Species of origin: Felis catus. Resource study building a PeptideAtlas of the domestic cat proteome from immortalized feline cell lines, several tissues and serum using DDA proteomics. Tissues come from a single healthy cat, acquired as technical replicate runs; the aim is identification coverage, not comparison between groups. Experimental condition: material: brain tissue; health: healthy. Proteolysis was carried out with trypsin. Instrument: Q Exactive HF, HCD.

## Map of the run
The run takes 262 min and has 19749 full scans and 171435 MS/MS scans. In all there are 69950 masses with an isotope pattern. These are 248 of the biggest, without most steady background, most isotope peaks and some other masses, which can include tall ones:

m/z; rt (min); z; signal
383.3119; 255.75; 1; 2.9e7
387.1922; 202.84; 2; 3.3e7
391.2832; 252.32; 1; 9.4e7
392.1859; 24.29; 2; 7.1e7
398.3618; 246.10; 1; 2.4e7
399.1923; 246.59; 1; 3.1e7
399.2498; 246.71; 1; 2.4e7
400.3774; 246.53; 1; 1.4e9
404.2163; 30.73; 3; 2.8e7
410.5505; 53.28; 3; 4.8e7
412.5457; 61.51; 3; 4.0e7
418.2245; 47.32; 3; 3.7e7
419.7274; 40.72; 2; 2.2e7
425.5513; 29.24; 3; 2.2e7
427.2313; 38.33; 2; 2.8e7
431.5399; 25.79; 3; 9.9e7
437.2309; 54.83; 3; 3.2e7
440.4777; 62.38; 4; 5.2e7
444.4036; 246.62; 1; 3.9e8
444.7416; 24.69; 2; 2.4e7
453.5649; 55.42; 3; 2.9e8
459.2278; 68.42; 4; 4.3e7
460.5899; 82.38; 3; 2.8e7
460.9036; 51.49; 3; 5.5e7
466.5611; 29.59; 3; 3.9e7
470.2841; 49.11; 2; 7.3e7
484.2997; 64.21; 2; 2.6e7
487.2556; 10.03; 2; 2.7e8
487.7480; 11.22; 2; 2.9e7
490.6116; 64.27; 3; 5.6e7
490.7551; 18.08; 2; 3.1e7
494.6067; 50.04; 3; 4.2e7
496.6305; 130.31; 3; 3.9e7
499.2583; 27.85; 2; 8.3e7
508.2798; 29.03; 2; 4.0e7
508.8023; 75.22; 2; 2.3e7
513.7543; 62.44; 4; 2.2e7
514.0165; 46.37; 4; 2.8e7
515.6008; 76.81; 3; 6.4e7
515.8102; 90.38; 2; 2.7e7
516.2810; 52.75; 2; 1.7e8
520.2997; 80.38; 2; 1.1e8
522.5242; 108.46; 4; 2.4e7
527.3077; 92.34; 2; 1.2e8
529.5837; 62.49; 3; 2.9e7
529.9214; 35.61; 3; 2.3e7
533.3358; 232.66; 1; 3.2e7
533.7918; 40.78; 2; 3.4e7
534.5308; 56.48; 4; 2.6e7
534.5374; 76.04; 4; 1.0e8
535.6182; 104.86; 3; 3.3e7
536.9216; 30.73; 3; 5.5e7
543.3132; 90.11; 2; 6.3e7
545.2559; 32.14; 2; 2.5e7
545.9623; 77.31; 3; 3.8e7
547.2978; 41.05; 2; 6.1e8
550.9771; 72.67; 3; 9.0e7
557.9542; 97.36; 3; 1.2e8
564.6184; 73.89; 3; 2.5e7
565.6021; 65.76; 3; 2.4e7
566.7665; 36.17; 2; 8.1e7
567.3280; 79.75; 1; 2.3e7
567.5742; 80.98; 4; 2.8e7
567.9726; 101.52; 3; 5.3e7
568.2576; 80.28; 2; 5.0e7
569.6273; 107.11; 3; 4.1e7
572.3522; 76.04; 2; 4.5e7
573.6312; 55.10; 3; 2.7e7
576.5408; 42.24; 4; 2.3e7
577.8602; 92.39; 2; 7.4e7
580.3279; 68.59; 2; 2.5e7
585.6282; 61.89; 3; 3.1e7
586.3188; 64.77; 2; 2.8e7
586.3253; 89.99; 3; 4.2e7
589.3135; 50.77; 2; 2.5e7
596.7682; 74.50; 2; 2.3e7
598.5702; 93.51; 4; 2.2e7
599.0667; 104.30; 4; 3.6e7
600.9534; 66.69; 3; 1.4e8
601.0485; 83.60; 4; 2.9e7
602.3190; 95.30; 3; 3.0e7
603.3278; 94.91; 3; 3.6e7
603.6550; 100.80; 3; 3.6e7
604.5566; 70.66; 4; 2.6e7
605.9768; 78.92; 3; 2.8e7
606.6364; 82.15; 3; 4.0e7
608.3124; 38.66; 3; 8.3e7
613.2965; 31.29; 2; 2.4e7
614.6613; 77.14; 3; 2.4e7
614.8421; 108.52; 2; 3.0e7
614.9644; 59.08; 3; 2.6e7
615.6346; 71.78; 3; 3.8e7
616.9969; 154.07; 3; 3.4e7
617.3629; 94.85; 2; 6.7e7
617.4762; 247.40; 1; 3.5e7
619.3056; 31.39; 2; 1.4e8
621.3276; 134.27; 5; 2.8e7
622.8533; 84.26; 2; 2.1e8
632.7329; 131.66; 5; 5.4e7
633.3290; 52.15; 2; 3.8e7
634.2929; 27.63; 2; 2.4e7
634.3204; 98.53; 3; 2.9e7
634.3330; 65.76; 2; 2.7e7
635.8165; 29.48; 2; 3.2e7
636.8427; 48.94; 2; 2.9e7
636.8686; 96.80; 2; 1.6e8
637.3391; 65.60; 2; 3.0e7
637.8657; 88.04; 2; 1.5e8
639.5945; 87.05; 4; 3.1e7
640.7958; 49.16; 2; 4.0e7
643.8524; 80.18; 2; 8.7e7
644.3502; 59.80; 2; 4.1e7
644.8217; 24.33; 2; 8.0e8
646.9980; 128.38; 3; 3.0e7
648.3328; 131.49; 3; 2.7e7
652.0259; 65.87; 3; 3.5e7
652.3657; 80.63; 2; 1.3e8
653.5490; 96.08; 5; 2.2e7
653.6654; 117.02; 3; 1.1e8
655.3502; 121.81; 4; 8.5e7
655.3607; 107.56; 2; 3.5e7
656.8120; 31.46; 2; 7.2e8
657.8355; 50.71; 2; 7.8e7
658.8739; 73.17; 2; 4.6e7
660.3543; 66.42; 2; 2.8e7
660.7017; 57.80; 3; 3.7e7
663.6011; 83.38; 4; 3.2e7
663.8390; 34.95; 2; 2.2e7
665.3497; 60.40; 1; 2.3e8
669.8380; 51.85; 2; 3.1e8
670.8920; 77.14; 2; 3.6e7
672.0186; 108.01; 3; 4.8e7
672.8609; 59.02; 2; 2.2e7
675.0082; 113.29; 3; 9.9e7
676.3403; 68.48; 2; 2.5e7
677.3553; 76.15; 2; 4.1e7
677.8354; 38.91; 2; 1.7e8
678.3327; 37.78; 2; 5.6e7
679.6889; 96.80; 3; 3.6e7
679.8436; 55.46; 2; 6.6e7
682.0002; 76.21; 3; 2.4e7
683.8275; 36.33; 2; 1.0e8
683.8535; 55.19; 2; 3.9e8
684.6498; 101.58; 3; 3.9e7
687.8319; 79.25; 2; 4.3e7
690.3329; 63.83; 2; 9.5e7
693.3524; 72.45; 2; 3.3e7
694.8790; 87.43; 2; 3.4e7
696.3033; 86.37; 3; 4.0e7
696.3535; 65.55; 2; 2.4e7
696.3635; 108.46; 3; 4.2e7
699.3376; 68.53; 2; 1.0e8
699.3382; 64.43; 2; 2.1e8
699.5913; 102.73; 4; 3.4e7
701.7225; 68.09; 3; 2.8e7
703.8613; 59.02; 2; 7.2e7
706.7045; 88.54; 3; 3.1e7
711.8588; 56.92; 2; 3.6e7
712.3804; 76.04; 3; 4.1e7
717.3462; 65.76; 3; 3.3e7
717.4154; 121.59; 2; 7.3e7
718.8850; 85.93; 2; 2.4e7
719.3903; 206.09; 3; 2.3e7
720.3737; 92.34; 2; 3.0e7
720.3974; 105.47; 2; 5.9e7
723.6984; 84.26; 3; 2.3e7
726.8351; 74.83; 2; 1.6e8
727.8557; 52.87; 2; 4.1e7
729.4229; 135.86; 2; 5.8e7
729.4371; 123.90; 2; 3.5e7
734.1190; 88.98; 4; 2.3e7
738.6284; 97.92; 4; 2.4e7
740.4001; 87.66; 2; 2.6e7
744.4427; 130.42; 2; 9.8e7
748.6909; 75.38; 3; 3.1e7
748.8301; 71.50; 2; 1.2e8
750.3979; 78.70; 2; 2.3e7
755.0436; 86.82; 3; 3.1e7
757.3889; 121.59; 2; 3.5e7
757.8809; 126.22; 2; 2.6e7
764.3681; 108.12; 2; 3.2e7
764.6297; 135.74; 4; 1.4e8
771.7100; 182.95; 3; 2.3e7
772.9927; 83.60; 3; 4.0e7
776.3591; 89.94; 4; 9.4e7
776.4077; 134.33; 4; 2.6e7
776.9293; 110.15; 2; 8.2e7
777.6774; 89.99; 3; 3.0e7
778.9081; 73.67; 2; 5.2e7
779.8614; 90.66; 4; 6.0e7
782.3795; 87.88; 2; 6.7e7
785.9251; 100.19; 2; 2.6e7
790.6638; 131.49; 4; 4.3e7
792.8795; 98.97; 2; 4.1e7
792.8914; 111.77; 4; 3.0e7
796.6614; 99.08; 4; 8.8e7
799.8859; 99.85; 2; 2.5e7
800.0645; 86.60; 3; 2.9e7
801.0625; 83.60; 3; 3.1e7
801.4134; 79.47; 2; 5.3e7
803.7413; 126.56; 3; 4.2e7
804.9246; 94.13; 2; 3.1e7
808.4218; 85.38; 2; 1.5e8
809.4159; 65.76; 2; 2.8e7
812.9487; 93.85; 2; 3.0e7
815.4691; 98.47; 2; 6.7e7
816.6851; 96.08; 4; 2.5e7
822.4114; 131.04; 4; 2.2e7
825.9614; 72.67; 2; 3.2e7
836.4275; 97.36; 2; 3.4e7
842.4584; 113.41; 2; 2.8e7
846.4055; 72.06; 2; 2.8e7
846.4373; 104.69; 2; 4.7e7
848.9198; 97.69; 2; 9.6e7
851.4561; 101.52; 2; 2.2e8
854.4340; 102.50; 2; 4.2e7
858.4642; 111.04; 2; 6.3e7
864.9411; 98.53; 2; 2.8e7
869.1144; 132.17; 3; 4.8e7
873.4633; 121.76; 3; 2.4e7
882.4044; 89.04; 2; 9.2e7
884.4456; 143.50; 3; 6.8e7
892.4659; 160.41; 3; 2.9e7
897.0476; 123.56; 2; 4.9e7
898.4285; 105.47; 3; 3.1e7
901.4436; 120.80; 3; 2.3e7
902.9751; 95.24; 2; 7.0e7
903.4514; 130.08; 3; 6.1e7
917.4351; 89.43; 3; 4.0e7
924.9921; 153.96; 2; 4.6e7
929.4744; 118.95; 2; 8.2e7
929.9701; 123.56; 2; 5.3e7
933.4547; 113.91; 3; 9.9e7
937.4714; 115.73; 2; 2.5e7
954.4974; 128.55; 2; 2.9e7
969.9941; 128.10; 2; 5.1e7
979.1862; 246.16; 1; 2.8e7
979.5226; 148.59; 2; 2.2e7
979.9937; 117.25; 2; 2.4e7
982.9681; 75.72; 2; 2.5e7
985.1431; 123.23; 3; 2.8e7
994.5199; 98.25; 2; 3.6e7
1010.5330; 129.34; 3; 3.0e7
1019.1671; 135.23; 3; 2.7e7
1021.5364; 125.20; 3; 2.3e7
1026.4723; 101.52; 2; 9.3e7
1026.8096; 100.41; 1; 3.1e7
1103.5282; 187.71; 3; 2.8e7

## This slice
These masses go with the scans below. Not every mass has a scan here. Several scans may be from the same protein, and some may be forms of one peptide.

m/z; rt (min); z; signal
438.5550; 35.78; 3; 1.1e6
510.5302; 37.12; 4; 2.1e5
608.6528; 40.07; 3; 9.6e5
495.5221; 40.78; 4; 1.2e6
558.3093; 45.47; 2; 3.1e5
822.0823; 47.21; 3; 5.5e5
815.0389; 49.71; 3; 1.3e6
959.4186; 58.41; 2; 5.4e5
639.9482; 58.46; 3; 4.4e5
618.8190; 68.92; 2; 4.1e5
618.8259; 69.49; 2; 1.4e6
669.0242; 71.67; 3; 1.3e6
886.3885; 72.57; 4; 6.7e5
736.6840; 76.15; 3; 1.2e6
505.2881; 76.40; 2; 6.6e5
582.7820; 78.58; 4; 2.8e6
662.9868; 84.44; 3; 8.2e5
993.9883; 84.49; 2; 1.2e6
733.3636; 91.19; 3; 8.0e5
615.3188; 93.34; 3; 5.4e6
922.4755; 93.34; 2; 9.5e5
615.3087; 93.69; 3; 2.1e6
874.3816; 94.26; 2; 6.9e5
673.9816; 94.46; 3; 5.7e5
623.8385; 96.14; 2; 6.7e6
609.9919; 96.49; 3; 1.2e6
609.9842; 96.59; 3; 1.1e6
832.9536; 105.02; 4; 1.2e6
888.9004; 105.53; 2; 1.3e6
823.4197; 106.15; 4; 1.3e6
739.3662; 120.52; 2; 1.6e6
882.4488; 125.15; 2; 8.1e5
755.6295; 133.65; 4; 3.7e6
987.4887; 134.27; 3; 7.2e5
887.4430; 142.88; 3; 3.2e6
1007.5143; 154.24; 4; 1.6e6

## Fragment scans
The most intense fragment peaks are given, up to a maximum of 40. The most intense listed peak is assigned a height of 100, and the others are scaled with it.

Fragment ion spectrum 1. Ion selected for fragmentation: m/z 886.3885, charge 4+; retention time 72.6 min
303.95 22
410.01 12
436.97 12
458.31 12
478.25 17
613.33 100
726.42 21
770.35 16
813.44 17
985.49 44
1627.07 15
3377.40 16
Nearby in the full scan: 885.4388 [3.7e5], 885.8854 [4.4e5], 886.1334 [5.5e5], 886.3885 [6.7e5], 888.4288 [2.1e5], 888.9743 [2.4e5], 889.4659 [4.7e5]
Sequence: RLLDDISN[Deamidated]GYDDSEDGGHTLGDSSYSYETTEK isolated at M+2
ID confidence: 55%
Close rivals: something else [45%]
Protein: Microtubule associated protein 1B (MAP1B, A0ABI7Y8G7), if the peptide is right
Interpreted peaks:
478.25 y4
770.35 y6
613.33 b5
726.42 b6
813.44 b7
985.49 b9
3377.40 b31-NH3

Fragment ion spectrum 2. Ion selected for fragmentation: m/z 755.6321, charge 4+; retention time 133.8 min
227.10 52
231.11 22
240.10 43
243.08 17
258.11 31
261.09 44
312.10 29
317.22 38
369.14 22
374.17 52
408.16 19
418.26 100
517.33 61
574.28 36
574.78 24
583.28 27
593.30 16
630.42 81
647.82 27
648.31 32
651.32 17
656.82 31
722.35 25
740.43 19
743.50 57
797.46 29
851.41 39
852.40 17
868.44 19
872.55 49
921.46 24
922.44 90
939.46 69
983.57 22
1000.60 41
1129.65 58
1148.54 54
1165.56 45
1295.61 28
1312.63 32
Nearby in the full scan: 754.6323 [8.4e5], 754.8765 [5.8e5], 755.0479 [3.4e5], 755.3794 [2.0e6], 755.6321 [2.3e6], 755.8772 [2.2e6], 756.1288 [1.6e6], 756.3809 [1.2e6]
Sequence: QFAAIHAEAPEFMEMSVEQEILVTGIK isolated at M+1
ID confidence: 99%
Close rivals: none in contention
Protein: ATP synthase subunit beta (ATP5F1B, A0ABI7XJT4)
Interpreted peaks:
317.22 y3
418.26 y4
517.33 y5
630.42 y6
743.50 y7
872.55 y8
1000.60 y9
1129.65 y10
868.44 b8
939.46 b9
1165.56 b11
583.28 b11 2+
1312.63 b12
656.82 b12 2+
983.57 y9-NH3
651.32 b6-NH3
851.41 b8-NH3
921.46 b9-H2O
922.44 b9-NH3
1148.54 b11-NH3
574.28 b11-H2O 2+
574.78 b11-NH3 2+
1295.61 b12-NH3
647.82 b12-H2O 2+
648.31 b12-NH3 2+
227.10 internal PE
240.10 internal EQ-H2O
243.08 internal ME-H2O
258.11 internal EQ
261.09 internal ME
374.17 internal PEF
408.16 internal EFM

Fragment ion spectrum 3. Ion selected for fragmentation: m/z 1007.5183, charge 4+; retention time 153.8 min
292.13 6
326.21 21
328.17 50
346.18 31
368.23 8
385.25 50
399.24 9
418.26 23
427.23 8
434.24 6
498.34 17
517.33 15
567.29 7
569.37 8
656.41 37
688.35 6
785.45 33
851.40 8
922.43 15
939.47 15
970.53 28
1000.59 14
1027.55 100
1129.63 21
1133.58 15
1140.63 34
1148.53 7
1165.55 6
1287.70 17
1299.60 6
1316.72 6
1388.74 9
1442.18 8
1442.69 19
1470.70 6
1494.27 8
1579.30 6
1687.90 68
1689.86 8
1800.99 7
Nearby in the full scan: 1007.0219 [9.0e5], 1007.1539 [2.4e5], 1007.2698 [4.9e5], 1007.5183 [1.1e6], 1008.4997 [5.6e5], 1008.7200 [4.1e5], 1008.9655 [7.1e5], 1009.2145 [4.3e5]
Sequence: MLTVGGFYGLDESDLDKVFHLPTTTFIGGQESALPLR isolated at M+2
ID confidence: 90%
Close rivals: none in contention
Protein: 2-oxoglutarate dehydrogenase complex component E1 (OGDH, A0ABI7XWC9)
Interpreted peaks:
385.25 y3
498.34 y4
569.37 y5
656.41 y6
785.45 y7
970.53 y9
1027.55 y10
1140.63 y11
1287.70 y12
1388.74 y13
1687.90 y16
1800.99 y17
346.18 b3
368.23 y3-NH3
328.17 b3-H2O
427.23 b4-H2O
688.35 b7-H2O
851.40 b8-H2O

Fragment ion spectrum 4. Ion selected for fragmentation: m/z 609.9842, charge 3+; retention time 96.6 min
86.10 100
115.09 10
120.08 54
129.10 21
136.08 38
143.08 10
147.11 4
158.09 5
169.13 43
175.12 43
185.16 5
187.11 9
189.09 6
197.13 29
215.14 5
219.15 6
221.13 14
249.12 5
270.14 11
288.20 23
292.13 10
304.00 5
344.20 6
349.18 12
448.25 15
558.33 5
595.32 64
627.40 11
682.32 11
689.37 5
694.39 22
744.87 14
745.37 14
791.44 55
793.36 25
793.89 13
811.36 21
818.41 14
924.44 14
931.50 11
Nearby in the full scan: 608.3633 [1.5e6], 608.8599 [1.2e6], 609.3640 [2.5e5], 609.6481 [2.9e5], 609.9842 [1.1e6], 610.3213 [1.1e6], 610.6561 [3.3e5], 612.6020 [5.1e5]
Sequence: AGYFDKEIIPVFVSSR
ID confidence: 90%
Close rivals: none in contention
Protein: Acetyl-CoA acetyltransferase 2 (HMGCLL1, A0ABI7Z4M2)
Interpreted peaks:
175.12 y1
349.18 y3
448.25 y4
595.32 y5
694.39 y6
791.44 y7
292.13 b3
682.32 b6
811.36 b7
924.44 b8
158.09 y1-NH3
169.13 internal PV-CO
187.11 internal VS
197.13 internal PV
344.20 internal PVF
86.10 immonium L/I
120.08 immonium F
136.08 immonium Y

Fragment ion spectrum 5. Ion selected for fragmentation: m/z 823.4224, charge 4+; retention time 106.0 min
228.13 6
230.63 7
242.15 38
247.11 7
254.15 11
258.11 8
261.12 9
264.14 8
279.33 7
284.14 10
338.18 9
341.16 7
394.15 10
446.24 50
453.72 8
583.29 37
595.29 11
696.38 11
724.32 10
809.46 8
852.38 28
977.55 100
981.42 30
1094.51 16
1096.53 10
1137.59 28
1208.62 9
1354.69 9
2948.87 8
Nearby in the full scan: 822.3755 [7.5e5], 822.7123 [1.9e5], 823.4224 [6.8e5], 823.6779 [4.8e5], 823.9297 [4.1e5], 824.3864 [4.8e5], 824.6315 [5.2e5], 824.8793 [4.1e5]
Sequence: ASLQELDLGDNKLGDQGIATLC[Carbamidomethyl]PALLHPSSR isolated at M+1
ID confidence: 25%
Close rivals: ASLQELDLGDN[Deamidated]KLGDQGIATLC[Carbamidomethyl]PALLHPSSR [20%]; ASLQ[Deamidated]ELDLGDNKLGDQGIATLC[Carbamidomethyl]PALLHPSSR [5%]; ASLQELDLGDNKLGDQ[Deamidated]GIATLC[Carbamidomethyl]PALLHPSSR [5%]; something else [45%]
The extra dalton could be deamidation or an isotope peak.
Protein: Ribonuclease inhibitor (RNH1, A0ABI7W5Q9), if the peptide is right
Interpreted peaks (top candidate):
446.24 y4
583.29 y5
696.38 y6
809.46 y7
977.55 y9
1137.59 y10
254.15 b3-H2O
242.15 internal LQ
258.11 internal QE

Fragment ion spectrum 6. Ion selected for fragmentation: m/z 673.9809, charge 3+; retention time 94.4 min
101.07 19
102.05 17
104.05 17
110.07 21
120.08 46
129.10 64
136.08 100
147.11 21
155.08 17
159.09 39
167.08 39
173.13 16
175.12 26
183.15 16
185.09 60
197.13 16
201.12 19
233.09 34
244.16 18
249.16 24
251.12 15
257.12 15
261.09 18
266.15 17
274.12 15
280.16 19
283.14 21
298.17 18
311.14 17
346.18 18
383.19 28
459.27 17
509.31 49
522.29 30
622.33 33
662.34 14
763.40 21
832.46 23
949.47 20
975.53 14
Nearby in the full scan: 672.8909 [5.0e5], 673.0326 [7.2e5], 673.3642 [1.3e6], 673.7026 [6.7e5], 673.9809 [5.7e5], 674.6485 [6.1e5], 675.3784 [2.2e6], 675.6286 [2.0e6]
Sequence: EMLYFMQQWTGTNKDK
ID confidence: 90%
Close rivals: none in contention
Protein: Microtubule associated protein 1B (MAP1B, A0ABI7Y8G7)
Interpreted peaks:
147.11 y1
662.34 y6
763.40 y7
949.47 y8
261.09 b2
129.10 y1-H2O
102.05 a1
233.09 a2
346.18 a3
101.07 immonium Q
104.05 immonium M
120.08 immonium F
136.08 immonium Y
159.09 immonium W

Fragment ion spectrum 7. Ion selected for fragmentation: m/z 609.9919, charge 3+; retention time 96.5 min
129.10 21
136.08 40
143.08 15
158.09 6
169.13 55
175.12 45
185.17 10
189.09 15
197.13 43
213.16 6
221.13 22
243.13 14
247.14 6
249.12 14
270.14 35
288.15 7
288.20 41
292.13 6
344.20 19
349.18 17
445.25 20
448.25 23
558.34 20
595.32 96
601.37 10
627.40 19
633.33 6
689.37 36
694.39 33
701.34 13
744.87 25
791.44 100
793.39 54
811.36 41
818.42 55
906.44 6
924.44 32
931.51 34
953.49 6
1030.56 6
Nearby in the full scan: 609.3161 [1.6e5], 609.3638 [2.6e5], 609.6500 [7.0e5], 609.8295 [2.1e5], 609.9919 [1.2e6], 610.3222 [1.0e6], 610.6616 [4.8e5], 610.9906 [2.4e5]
Same precursor as scan 4 and at about the same time. The peaks in common include scan 4's b7, b8, y1, y3, y4, y5, y6 and y7.
Sequence: AGYFDKEIIPVFVSSR
ID confidence: 99%
Close rivals: none in contention
Protein: Acetyl-CoA acetyltransferase 2 (HMGCLL1, A0ABI7Z4M2)
Interpreted peaks:
175.12 y1
349.18 y3
448.25 y4
595.32 y5
694.39 y6
791.44 y7
292.13 b3
811.36 b7
924.44 b8
158.09 y1-NH3
906.44 b8-H2O
818.42 b15-H2O 2+
169.13 internal PV-CO
197.13 internal PV
243.13 internal EI
247.14 internal VF
344.20 internal PVF
136.08 immonium Y

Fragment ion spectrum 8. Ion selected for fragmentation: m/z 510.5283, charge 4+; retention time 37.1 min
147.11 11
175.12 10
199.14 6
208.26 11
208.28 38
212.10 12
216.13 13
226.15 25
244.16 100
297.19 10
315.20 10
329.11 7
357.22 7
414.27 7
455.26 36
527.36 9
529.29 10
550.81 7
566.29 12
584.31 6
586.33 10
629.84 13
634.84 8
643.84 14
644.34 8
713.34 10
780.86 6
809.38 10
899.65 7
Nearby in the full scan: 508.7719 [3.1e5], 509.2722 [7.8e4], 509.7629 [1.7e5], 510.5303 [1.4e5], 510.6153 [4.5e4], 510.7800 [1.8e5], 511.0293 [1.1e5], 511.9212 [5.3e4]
Sequence: SKVVIAEKEVATAEEPNPK
ID confidence: 99%
Close rivals: none in contention
Protein: Nucleosome assembly protein 1 like 4 (NAP1L4, A0ABI7W9H2)
Interpreted peaks:
147.11 y1
244.16 y2
455.26 y4
216.13 b2
315.20 b3
414.27 b4
527.36 b5
226.15 y2-H2O
566.29 y5-H2O
297.19 b3-H2O
199.14 internal VV
212.10 internal PN

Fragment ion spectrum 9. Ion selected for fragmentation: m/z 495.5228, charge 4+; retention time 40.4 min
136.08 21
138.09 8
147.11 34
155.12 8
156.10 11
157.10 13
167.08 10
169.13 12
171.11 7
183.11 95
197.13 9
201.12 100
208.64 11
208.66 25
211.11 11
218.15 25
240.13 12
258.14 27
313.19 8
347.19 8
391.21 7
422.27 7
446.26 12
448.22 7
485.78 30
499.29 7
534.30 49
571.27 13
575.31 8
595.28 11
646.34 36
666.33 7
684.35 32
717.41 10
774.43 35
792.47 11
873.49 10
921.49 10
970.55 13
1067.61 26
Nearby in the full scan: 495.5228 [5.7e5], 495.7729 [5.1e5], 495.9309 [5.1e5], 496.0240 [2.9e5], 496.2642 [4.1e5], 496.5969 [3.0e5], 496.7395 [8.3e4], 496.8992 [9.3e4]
Sequence: EVPSKEELPPVKAEVAEK
ID confidence: 99%
Close rivals: none in contention
Protein: Microtubule associated protein 1B (MAP1B, A0ABI7Y8G7)
Interpreted peaks:
147.11 y1
347.19 y3
446.26 y4
575.31 y5
646.34 y6
774.43 y7
873.49 y8
970.55 y9
485.78 y9 2+
1067.61 y10
534.30 y10 2+
258.14 y2-H2O
211.11 b2-H2O
448.22 b8-NH3 2+
201.12 a2
169.13 internal VP-CO
171.11 internal VA
197.13 internal VP
313.19 internal PSK
422.27 internal PPVK
571.27 internal PSKEE
684.35 internal PSKEEL

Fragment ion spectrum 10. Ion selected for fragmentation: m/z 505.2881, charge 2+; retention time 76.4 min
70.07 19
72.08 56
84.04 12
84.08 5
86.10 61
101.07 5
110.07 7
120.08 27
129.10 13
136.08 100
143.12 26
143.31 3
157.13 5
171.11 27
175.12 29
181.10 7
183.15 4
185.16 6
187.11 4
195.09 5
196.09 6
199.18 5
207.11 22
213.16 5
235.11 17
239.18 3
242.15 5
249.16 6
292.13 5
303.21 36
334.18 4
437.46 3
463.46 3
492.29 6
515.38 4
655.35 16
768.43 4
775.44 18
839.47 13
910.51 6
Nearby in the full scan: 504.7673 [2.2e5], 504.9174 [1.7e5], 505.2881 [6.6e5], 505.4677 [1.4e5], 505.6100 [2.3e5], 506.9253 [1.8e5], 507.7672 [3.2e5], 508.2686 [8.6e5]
Sequence: VAALYAFVR
ID confidence: 90%
Close rivals: none in contention
Protein: UBX domain-containing protein (UBXN6, A0ABI8AR73)
Interpreted peaks:
175.12 y1
492.29 y4
655.35 y5
768.43 y6
839.47 y7
910.51 y8
171.11 b2
242.15 b3
143.12 a2
207.11 internal YA-CO
235.11 internal YA
72.08 immonium V
86.10 immonium L/I
120.08 immonium F
136.08 immonium Y

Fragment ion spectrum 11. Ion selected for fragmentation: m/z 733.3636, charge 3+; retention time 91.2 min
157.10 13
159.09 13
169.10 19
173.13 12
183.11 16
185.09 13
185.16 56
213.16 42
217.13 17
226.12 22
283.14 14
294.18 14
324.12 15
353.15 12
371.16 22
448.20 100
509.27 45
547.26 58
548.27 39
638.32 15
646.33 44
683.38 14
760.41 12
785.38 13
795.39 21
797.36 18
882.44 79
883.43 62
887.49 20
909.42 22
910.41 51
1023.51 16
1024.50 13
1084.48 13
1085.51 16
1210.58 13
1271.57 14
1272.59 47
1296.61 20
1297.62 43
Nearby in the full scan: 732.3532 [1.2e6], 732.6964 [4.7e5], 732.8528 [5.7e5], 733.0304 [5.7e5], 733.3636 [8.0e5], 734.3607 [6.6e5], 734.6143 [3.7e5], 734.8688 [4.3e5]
Sequence: YFHVVIAGPQGFPFEGGTFK
ID confidence: 90%
Close rivals: none in contention
Protein: a variant or close relative of Ubiquitin conjugating enzyme E2 N (UBE2N, A0ABI7ZMK5)
Interpreted peaks:
294.18 y2
509.27 y5
638.32 y6
785.38 y7
882.44 y8
448.20 b3
547.26 b4
646.33 b5
887.49 b8
548.27 b10-NH3 2+
283.14 a2
226.12 internal AGP

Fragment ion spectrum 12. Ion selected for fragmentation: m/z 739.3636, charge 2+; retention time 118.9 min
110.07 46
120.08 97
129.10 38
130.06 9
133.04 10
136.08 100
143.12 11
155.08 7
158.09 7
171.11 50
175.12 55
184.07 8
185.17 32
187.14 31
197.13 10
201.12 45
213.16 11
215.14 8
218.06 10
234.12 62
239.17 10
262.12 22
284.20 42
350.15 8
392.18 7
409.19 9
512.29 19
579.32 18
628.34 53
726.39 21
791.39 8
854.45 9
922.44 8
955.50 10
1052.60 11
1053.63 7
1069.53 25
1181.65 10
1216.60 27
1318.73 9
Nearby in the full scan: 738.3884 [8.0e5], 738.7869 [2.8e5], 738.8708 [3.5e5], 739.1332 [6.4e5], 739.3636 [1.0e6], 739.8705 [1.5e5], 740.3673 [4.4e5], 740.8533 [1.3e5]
Sequence: NFFNTQFGSLFR
ID confidence: 99%
Close rivals: none in contention
Protein: 5'-nucleotidase domain containing 3 (NT5DC3, A0ABI7Z413)
Interpreted peaks:
175.12 y1
579.32 y5
726.39 y6
854.45 y7
955.50 y8
1069.53 y9
1216.60 y10
262.12 b2
409.19 b3
158.09 y1-NH3
234.12 a2
120.08 immonium F

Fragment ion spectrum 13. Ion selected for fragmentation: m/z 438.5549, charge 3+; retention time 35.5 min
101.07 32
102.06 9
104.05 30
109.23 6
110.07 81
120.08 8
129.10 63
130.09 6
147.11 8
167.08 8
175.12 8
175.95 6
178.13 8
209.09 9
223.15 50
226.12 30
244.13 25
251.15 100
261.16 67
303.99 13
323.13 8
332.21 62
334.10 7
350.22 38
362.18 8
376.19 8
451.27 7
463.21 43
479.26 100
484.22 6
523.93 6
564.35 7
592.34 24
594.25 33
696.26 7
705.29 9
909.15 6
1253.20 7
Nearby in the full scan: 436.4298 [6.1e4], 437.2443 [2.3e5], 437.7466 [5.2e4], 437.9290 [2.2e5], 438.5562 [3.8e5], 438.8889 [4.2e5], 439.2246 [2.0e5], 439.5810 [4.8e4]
Sequence: HLVELQMSDNK
ID confidence: 99%
Close rivals: none in contention
Protein: Ribonuclease inhibitor (RNH1, A0ABI7W5Q9)
Interpreted peaks:
147.11 y1
261.16 y2
376.19 y3
463.21 y4
594.25 y5
251.15 b2
350.22 b3
479.26 b4
592.34 b5
129.10 y1-H2O
130.09 y1-NH3
244.13 y2-NH3
705.29 y6-NH3
332.21 b3-H2O
223.15 a2
451.27 a4
564.35 a5
101.07 immonium Q
102.06 immonium E
104.05 immonium M
110.07 immonium H

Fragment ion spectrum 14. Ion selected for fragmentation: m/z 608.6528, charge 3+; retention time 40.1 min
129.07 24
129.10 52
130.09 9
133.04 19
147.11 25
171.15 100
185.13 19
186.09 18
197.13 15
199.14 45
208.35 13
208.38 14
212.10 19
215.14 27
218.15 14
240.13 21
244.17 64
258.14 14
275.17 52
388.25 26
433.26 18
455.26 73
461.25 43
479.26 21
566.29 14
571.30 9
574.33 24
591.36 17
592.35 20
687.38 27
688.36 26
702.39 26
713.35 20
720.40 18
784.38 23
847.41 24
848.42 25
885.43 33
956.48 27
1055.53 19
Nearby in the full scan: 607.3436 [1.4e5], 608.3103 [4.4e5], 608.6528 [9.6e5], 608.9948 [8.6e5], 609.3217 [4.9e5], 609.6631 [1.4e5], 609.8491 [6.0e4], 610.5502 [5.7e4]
Relative to scan 8, this peptide measures about 215.15 Da lighter. Shared peaks include scan 8's y1, y2 and y4.
Sequence: VVIAEKEVATAEEPNPK
ID confidence: 90%
Close rivals: none in contention
Protein: Nucleosome assembly protein 1 like 4 (NAP1L4, A0ABI7W9H2)
Interpreted peaks:
147.11 y1
244.17 y2
455.26 y4
713.35 y6
784.38 y7
885.43 y8
956.48 y9
1055.53 y10
199.14 b2
129.10 y1-H2O
130.09 y1-NH3
566.29 y5-H2O
171.15 a2
185.13 internal IA
212.10 internal PN
240.13 internal EK-H2O
258.14 internal EK

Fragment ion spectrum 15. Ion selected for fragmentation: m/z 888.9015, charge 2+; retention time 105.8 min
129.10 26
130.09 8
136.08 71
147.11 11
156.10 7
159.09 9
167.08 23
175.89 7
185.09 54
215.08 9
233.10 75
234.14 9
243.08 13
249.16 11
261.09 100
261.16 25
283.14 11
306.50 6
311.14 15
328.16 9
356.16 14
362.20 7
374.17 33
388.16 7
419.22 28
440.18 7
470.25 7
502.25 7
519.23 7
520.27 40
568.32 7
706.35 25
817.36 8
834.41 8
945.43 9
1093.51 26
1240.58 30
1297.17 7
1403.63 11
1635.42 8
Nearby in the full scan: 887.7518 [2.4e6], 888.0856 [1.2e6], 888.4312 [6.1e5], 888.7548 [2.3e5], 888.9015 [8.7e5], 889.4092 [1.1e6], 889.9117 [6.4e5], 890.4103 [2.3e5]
Compared with scan 6, the neutral mass is about 243.13 Da lighter. The peaks in common include that scan's b2 and y1. Moved by the same mass: scan 6's y6 to 419.22 (y4 here), y7 to 520.27 (y5 here), y8 to 706.35 (y6 here).
Sequence: EMLYFMQQWTGTNK
ID confidence: 99%
Close rivals: none in contention
Protein: Microtubule associated protein 1B (MAP1B, A0ABI7Y8G7)
Interpreted peaks:
147.11 y1
261.16 y2
362.20 y3
419.22 y4
520.27 y5
706.35 y6
834.41 y7
1093.51 y9
1240.58 y10
1403.63 y11
261.09 b2
374.17 b3
129.10 y1-H2O
130.09 y1-NH3
945.43 y8-NH3
243.08 b2-H2O
356.16 b3-H2O
519.23 b4-H2O
233.10 a2
283.14 internal YF-CO
311.14 internal YF
388.16 internal MQQ
136.08 immonium Y
159.09 immonium W

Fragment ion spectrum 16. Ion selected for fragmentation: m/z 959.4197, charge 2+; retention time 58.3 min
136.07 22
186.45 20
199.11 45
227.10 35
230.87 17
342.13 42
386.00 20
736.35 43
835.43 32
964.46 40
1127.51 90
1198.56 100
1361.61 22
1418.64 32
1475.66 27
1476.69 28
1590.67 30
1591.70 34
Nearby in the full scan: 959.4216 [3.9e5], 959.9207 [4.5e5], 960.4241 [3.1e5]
Sequence: TPEDGGYAYEVTEETTR
ID confidence: 99%
Close rivals: none in contention
Protein: Microtubule associated protein 1B (MAP1B, A0ABI7Y8G7)
Interpreted peaks:
736.35 y6
835.43 y7
964.46 y8
1127.51 y9
1198.56 y10
1361.61 y11
1418.64 y12
1475.66 y13
1590.67 y14
199.11 b2
227.10 internal PE
342.13 internal PED
136.07 immonium Y

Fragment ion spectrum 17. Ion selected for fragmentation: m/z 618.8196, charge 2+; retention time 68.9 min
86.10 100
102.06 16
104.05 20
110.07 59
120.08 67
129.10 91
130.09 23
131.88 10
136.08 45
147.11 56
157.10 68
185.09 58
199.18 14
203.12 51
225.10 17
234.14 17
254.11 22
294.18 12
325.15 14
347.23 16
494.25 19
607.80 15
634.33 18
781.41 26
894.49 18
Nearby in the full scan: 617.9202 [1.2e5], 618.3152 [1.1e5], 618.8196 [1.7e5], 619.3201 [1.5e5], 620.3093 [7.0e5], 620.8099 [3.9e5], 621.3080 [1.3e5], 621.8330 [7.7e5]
Sequence: SPSALFSAELSK
ID confidence: 90%
Close rivals: none in contention
Protein: Reticulon (RTN4, A0ABI7VS56)
Interpreted peaks:
147.11 y1
234.14 y2
347.23 y3
781.41 y7
894.49 y8
185.09 b2
129.10 y1-H2O
130.09 y1-NH3
254.11 b3-H2O
325.15 b4-H2O
157.10 a2
86.10 immonium L/I
102.06 immonium E
120.08 immonium F

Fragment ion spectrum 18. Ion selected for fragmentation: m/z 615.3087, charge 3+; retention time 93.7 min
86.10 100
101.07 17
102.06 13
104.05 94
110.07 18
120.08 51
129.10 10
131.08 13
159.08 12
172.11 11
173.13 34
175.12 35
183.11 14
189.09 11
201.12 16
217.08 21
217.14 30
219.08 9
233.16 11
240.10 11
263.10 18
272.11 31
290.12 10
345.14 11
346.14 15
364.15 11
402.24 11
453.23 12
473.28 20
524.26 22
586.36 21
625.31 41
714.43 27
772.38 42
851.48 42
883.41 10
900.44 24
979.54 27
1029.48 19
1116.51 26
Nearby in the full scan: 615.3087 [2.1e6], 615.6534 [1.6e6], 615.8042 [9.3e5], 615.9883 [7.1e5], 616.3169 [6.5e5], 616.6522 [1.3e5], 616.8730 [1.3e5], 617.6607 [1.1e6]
Sequence: ASMLFDTVQHQLALNR
ID confidence: 90%
Close rivals: none in contention
Protein: Microtubule associated protein 1B (MAP1B, A0ABI7Y8G7)
Interpreted peaks:
175.12 y1
402.24 y3
473.28 y4
586.36 y5
714.43 y6
851.48 y7
979.54 y8
159.08 b2
290.12 b3
272.11 b3-H2O
131.08 a2
173.13 internal TV-CO
183.11 internal TV-H2O
189.09 internal DT-CO
201.12 internal TV
217.08 internal DT
219.08 internal SM
263.10 internal FD
346.14 internal FDT-H2O
364.15 internal FDT
86.10 immonium L/I
101.07 immonium Q
104.05 immonium M
110.07 immonium H
120.08 immonium F

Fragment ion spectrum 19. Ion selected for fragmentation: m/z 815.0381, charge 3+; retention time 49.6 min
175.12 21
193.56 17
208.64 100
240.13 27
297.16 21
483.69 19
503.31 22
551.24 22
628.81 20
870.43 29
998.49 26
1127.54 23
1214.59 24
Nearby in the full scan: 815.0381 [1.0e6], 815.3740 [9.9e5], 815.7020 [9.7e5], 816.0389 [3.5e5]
Sequence: TPQASTYSYETSEQCYTVEKK
ID confidence: 90%
Close rivals: none in contention
Protein: Microtubule associated protein 1B (MAP1B, A0ABI7Y8G7)
Interpreted peaks:
503.31 y4
870.43 y7
998.49 y8
1127.54 y9

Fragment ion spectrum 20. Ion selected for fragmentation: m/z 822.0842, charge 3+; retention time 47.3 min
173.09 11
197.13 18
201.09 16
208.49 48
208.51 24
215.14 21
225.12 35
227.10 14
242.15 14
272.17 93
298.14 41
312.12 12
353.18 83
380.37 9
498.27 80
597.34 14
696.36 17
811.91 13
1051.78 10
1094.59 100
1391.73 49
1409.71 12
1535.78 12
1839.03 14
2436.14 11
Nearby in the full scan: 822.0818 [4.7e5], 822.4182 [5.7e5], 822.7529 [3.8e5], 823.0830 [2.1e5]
Sequence: ELQAEATVSGSPEAPGTNKVPEPR
ID confidence: 90%
Close rivals: none in contention
Protein: UBX domain-containing protein (UBXN6, A0ABI8AR73)
Interpreted peaks:
272.17 y2
498.27 y4
597.34 y5
1094.59 y10
1391.73 y13
696.36 y13 2+
1535.78 y15
811.91 y16 2+
225.12 b2-H2O
353.18 b3-H2O
215.14 a2
173.09 internal AT
197.13 internal VP
201.09 internal AE
227.10 internal PE
242.15 internal LQ
298.14 internal PEA

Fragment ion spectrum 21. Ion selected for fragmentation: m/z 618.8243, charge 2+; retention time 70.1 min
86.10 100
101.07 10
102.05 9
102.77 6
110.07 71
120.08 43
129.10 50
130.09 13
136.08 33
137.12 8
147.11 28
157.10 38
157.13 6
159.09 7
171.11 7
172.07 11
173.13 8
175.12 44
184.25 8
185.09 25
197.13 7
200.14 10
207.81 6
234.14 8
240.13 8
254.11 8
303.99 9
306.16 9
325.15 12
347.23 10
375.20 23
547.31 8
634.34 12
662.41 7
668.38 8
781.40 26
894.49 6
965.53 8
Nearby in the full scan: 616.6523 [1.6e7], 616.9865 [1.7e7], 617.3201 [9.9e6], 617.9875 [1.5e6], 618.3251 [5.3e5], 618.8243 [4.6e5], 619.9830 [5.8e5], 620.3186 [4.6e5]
The same precursor as scan 17. Shared peaks include that scan's b2, y1, y2, y3, y7 and y8.
Sequence: SPSALFSAELSK
ID confidence: 99%
Close rivals: none in contention
Protein: Reticulon (RTN4, A0ABI7VS56)
Interpreted peaks:
147.11 y1
234.14 y2
347.23 y3
547.31 y5
634.34 y6
781.40 y7
894.49 y8
965.53 y9
185.09 b2
129.10 y1-H2O
130.09 y1-NH3
254.11 b3-H2O
325.15 b4-H2O
157.10 a2
86.10 immonium L/I
102.05 immonium E
120.08 immonium F

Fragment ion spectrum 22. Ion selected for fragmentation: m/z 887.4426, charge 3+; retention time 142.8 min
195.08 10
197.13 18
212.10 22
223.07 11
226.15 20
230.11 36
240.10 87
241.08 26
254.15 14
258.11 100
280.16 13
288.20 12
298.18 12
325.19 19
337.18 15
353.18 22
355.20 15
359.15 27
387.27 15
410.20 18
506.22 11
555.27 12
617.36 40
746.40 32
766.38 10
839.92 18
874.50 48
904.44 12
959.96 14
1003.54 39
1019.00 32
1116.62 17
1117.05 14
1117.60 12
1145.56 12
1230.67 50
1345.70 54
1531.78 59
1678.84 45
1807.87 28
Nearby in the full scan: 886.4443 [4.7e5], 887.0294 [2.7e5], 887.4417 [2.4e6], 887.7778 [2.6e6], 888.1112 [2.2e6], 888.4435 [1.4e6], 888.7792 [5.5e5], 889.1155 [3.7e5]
Sequence: EQIGPVTQEFWDNLEKETEVLR
ID confidence: 99%
Close rivals: none in contention
Protein: Apolipoprotein A-I (APOA1, A0ABI7YH13)
Interpreted peaks:
288.20 y2
387.27 y3
617.36 y5
746.40 y6
874.50 y7
1003.54 y8
1116.62 y9
1230.67 y10
1345.70 y11
1531.78 y12
766.38 y12 2+
1678.84 y13
839.92 y13 2+
1807.87 y14
904.44 y14 2+
1019.00 y16 2+
1117.05 y18 2+
1145.56 y19 2+
258.11 b2
959.96 y15-NH3 2+
240.10 b2-H2O
241.08 b2-NH3
353.18 b3-H2O
410.20 b4-H2O
230.11 a2
197.13 internal PV
254.15 internal GPV
280.16 internal PVT-H2O
298.18 internal PVT
355.20 internal GPVT
359.15 internal TQE
506.22 internal TQEF
555.27 internal PVTQE

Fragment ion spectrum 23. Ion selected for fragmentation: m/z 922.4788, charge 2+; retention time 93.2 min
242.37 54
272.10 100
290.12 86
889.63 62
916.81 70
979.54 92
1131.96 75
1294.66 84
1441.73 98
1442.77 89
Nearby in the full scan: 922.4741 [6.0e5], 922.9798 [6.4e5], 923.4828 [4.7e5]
Sequence: ASMLFDTVQHQLALNR
ID confidence: 90%
Close rivals: none in contention
Protein: Microtubule associated protein 1B (MAP1B, A0ABI7Y8G7)
Interpreted peaks:
979.54 y8
1294.66 y11
1441.73 y12
290.12 b3
272.10 b3-H2O

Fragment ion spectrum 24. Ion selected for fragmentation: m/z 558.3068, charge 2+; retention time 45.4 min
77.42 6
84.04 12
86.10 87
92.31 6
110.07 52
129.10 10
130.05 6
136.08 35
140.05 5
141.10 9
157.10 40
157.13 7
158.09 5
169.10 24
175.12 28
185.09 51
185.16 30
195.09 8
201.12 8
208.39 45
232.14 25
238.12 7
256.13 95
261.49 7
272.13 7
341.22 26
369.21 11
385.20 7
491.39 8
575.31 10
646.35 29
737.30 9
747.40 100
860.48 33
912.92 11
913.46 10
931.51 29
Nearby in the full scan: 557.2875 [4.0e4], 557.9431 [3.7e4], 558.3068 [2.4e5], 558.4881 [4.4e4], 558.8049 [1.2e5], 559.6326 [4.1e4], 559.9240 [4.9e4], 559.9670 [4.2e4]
Sequence: SPAITATLEGR
ID confidence: 99%
Close rivals: none in contention
Protein: NEDD8-activating enzyme E1 catalytic subunit (UBA3, A0ABI7W578)
Interpreted peaks:
175.12 y1
232.14 y2
575.31 y5
646.35 y6
747.40 y7
860.48 y8
931.51 y9
185.09 b2
256.13 b3
369.21 b4
158.09 y1-NH3
238.12 b3-H2O
157.10 a2
341.22 a4
141.10 internal PA-CO
169.10 internal PA
84.04 immonium E-H2O
86.10 immonium L/I

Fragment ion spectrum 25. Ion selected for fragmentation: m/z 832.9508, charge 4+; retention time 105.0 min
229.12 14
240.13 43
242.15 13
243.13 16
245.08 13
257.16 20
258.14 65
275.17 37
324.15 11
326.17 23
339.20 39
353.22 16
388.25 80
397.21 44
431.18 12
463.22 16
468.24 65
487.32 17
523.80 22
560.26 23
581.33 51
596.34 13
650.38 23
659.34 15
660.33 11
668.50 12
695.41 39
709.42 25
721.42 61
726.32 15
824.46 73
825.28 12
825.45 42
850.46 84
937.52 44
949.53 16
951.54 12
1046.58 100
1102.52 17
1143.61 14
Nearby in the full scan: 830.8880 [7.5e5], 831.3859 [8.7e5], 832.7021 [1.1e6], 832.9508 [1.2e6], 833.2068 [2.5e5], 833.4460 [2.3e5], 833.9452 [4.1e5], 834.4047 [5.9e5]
Sequence: DIKPQLELIEDEEKLKETEPVEAYVLQK isolated at M+2
ID confidence: 90%
Close rivals: none in contention
Protein: Microtubule associated protein 1B (MAP1B, A0ABI7Y8G7)
Interpreted peaks:
275.17 y2
388.25 y3
487.32 y4
650.38 y5
721.42 y6
850.46 y7
949.53 y8
1046.58 y9
523.80 y9 2+
229.12 b2
695.41 b6
824.46 b7
937.52 b8
257.16 y2-H2O
258.14 y2-NH3
339.20 b3-H2O
581.33 b10-H2O 2+
242.15 internal QL
243.13 internal LE
245.08 internal ED
326.17 internal EPV
397.21 internal PVEA
468.24 internal PQLE
659.34 internal PVEAYV

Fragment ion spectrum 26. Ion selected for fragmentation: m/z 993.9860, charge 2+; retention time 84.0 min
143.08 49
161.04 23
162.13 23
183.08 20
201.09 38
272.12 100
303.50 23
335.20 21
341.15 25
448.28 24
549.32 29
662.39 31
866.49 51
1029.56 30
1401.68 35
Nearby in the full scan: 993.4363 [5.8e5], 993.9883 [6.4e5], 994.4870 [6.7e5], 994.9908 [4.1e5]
Sequence: AAEASGVEDQYGFLTTSIK
ID confidence: 90%
Close rivals: none in contention
Protein: Microtubule associated protein 1B (MAP1B, A0ABI7Y8G7)
Interpreted peaks:
448.28 y4
549.32 y5
866.49 y8
1029.56 y9
1401.68 y12
143.08 b2
272.12 b3
183.08 internal AE-H2O
201.09 internal AE

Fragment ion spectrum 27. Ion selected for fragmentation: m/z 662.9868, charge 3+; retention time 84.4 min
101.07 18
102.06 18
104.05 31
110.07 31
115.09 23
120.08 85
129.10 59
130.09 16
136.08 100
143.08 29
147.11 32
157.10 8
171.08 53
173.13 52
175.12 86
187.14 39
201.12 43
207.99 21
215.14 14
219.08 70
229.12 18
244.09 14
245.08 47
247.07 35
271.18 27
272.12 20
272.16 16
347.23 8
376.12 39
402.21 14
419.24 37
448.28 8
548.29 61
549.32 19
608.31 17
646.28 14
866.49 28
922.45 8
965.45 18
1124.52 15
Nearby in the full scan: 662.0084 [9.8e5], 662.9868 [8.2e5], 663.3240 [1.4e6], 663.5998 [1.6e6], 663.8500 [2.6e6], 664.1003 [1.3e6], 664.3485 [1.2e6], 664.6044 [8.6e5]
The same neutral mass as scan 26, in a different charge state and at about the same time. Shared peaks include that scan's b2, b3, y4, y5 and y8.
Sequence: AAEASGVEDQYGFLTTSIK
ID confidence: 90%
Close rivals: none in contention
Protein: Microtubule associated protein 1B (MAP1B, A0ABI7Y8G7)
Interpreted peaks:
147.11 y1
347.23 y3
448.28 y4
549.32 y5
866.49 y8
143.08 b2
272.12 b3
129.10 y1-H2O
130.09 y1-NH3
115.09 a2
101.07 immonium Q
102.06 immonium E
120.08 immonium F
136.08 immonium Y

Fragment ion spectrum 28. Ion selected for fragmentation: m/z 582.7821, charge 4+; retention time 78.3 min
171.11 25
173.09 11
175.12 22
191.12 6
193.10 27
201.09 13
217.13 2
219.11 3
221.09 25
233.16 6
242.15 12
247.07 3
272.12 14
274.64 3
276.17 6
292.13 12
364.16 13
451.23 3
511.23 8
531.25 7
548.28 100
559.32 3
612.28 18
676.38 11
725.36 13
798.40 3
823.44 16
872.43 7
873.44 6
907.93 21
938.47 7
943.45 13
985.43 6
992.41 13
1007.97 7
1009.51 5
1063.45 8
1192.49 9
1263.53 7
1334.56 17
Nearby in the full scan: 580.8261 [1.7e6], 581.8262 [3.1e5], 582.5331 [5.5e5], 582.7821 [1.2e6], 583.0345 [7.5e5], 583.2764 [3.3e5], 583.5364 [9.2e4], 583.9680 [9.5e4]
Sequence: GIAAEAPMREEYADFKPFER isolated at M+1
ID confidence: 99%
Close rivals: none in contention
Protein: Reticulon (RTN4, A0ABI7VS56)
Interpreted peaks:
175.12 y1
451.23 y3
548.28 y4
274.64 y4 2+
676.38 y5
823.44 y6
938.47 y7
1009.51 y8
907.93 y14 2+
943.45 y15 2+
1007.97 y16 2+
171.11 b2
242.15 b3
531.25 y4-NH3
173.09 internal AE-CO
201.09 internal AE
272.12 internal AAE
276.17 internal FK

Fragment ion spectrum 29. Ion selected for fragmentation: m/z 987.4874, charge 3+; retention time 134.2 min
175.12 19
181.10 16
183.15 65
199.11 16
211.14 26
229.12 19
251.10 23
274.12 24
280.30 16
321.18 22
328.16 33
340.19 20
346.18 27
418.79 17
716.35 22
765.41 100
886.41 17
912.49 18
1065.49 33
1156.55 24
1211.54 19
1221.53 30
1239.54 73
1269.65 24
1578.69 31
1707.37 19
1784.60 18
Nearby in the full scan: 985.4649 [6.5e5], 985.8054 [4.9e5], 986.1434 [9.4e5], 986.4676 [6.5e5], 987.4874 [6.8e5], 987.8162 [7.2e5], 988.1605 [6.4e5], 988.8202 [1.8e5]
Sequence: IRESETFSDSSPIEIIDEFPTFVSSK
ID confidence: 90%
Close rivals: none in contention
Protein: Reticulon (RTN4, A0ABI7VS56)
Interpreted peaks:
321.18 y3
765.41 y7
912.49 y8
1156.55 y10
1269.65 y11
716.35 b6
1065.49 b9
1239.54 b11
1221.53 b11-H2O
181.10 internal PT-H2O
183.15 internal PI-CO
199.11 internal PT
211.14 internal PI
229.12 internal ID
328.16 internal FPT-H2O
340.19 internal PIE
346.18 internal FPT

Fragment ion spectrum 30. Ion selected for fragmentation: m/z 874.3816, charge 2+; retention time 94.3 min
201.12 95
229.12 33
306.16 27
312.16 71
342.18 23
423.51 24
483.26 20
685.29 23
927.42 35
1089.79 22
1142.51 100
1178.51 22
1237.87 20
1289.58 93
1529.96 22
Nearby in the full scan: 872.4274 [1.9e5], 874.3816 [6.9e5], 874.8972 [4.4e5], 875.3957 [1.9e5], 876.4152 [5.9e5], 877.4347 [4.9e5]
Sequence: DLTEFSQLEYSEMR
ID confidence: 90%
Close rivals: none in contention
Protein: Reticulon (RTN4, A0ABI7VS56)
Interpreted peaks:
306.16 y2
685.29 y5
927.42 y7
1142.51 y9
1289.58 y10
229.12 b2
312.16 b3-H2O
201.12 a2

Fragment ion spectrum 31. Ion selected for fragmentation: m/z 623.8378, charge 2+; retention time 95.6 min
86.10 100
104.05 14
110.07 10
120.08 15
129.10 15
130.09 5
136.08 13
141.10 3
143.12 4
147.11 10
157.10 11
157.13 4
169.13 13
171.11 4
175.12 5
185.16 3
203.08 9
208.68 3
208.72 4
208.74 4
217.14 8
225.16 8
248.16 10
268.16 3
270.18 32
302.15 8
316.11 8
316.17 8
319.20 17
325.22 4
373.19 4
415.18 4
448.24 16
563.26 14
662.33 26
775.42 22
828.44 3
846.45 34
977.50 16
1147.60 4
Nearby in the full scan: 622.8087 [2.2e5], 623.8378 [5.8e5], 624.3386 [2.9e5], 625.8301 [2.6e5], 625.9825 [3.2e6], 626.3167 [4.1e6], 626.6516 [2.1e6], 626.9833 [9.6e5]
Sequence: VGLMAIVDEATK
ID confidence: 99%
Close rivals: none in contention
Protein: Apolipoprotein A-I (APOA1, A0ABI7YH13)
Interpreted peaks:
147.11 y1
248.16 y2
319.20 y3
448.24 y4
563.26 y5
662.33 y6
775.42 y7
846.45 y8
977.50 y9
1147.60 y11
157.10 b2
270.18 b3
130.09 y1-NH3
129.10 a2
143.12 internal GL-CO
171.11 internal GL
203.08 internal MA
302.15 internal GLM
316.11 internal DEA
316.17 internal LMA
373.19 internal GLMA
415.18 internal VDEA
86.10 immonium L/I
104.05 immonium M

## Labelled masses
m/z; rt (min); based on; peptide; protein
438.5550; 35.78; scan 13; HLVELQMSDNK; RNH1
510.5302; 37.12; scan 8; SKVVIAEKEVATAEEPNPK; NAP1L4
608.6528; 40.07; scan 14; VVIAEKEVATAEEPNPK; NAP1L4
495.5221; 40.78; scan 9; EVPSKEELPPVKAEVAEK; MAP1B
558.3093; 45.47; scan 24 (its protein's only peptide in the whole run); SPAITATLEGR; UBA3 (rests on one peptide)
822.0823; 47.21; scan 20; ELQAEATVSGSPEAPGTNKVPEPR; UBXN6
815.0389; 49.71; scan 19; TPQASTYSYETSEQCYTVEKK; MAP1B
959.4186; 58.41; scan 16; TPEDGGYAYEVTEETTR; MAP1B
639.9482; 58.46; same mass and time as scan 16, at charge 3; TPEDGGYAYEVTEETTR; MAP1B
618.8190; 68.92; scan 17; SPSALFSAELSK; RTN4
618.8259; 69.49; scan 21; SPSALFSAELSK; RTN4
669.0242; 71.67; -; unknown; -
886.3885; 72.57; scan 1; RLLDDISN[Deamidated]GYDDSEDGGHTLGDSSYSYETTEK isolated at M+2 (uncertain); MAP1B, if the peptide is right
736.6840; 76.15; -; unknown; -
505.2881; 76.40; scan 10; VAALYAFVR; UBXN6
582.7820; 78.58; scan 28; GIAAEAPMREEYADFKPFER isolated at M+1; RTN4
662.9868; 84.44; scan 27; AAEASGVEDQYGFLTTSIK; MAP1B
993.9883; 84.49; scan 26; AAEASGVEDQYGFLTTSIK; MAP1B
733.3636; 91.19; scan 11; YFHVVIAGPQGFPFEGGTFK; a variant or close relative of UBE2N
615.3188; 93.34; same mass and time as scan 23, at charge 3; ASMLFDTVQHQLALNR; MAP1B
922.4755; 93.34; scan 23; ASMLFDTVQHQLALNR; MAP1B
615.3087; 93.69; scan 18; ASMLFDTVQHQLALNR; MAP1B
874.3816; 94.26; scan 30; DLTEFSQLEYSEMR; RTN4
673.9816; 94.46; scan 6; EMLYFMQQWTGTNKDK; MAP1B
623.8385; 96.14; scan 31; VGLMAIVDEATK; APOA1
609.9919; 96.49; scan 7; AGYFDKEIIPVFVSSR; HMGCLL1
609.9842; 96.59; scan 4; AGYFDKEIIPVFVSSR; HMGCLL1
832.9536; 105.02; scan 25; DIKPQLELIEDEEKLKETEPVEAYVLQK isolated at M+2; MAP1B
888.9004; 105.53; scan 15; EMLYFMQQWTGTNK; MAP1B
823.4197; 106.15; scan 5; ASLQELDLGDNKLGDQGIATLC[Carbamidomethyl]PALLHPSSR isolated at M+1 (only a guess); RNH1, if the peptide is right
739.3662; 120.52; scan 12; NFFNTQFGSLFR; NT5DC3
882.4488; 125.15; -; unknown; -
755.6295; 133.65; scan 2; QFAAIHAEAPEFMEMSVEQEILVTGIK isolated at M+1; ATP5F1B
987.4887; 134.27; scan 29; IRESETFSDSSPIEIIDEFPTFVSSK; RTN4
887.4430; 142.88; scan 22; EQIGPVTQEFWDNLEKETEVLR; APOA1
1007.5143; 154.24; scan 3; MLTVGGFYGLDESDLDKVFHLPTTTFIGGQESALPLR isolated at M+2; OGDH

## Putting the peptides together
- Scans 6, 9, 15, 16, 18, 19, 23, 25, 26 and 27: 8 peptides of Microtubule associated protein 1B (MAP1B, A0ABI7Y8G7). These scans cover residues 433-448, 606-623, 853-880, 1052-1070, 1836-1851, 1934-1950 and 2054-2074 of its 2471 residues. Scan 1 may belong here too.
- Scans 8 and 14: 2 peptides of Nucleosome assembly protein 1 like 4 (NAP1L4, A0ABI7W9H2). These scans cover residues 139-157 of its 415 residues.
- Scans 10 and 20: 2 peptides of UBX domain-containing protein (UBXN6, A0ABI8AR73). These scans cover residues 86-109 and 359-367 of its 442 residues.
- Scans 17, 21, 28, 29 and 30: 4 peptides of Reticulon (RTN4, A0ABI7VS56). These scans cover residues 290-303, 371-390, 854-879 and 989-1000 of its 1190 residues.
- Scans 22 and 31: 2 peptides of Apolipoprotein A-I (APOA1, A0ABI7YH13). These scans cover residues 135-156 and 300-311 of its 316 residues.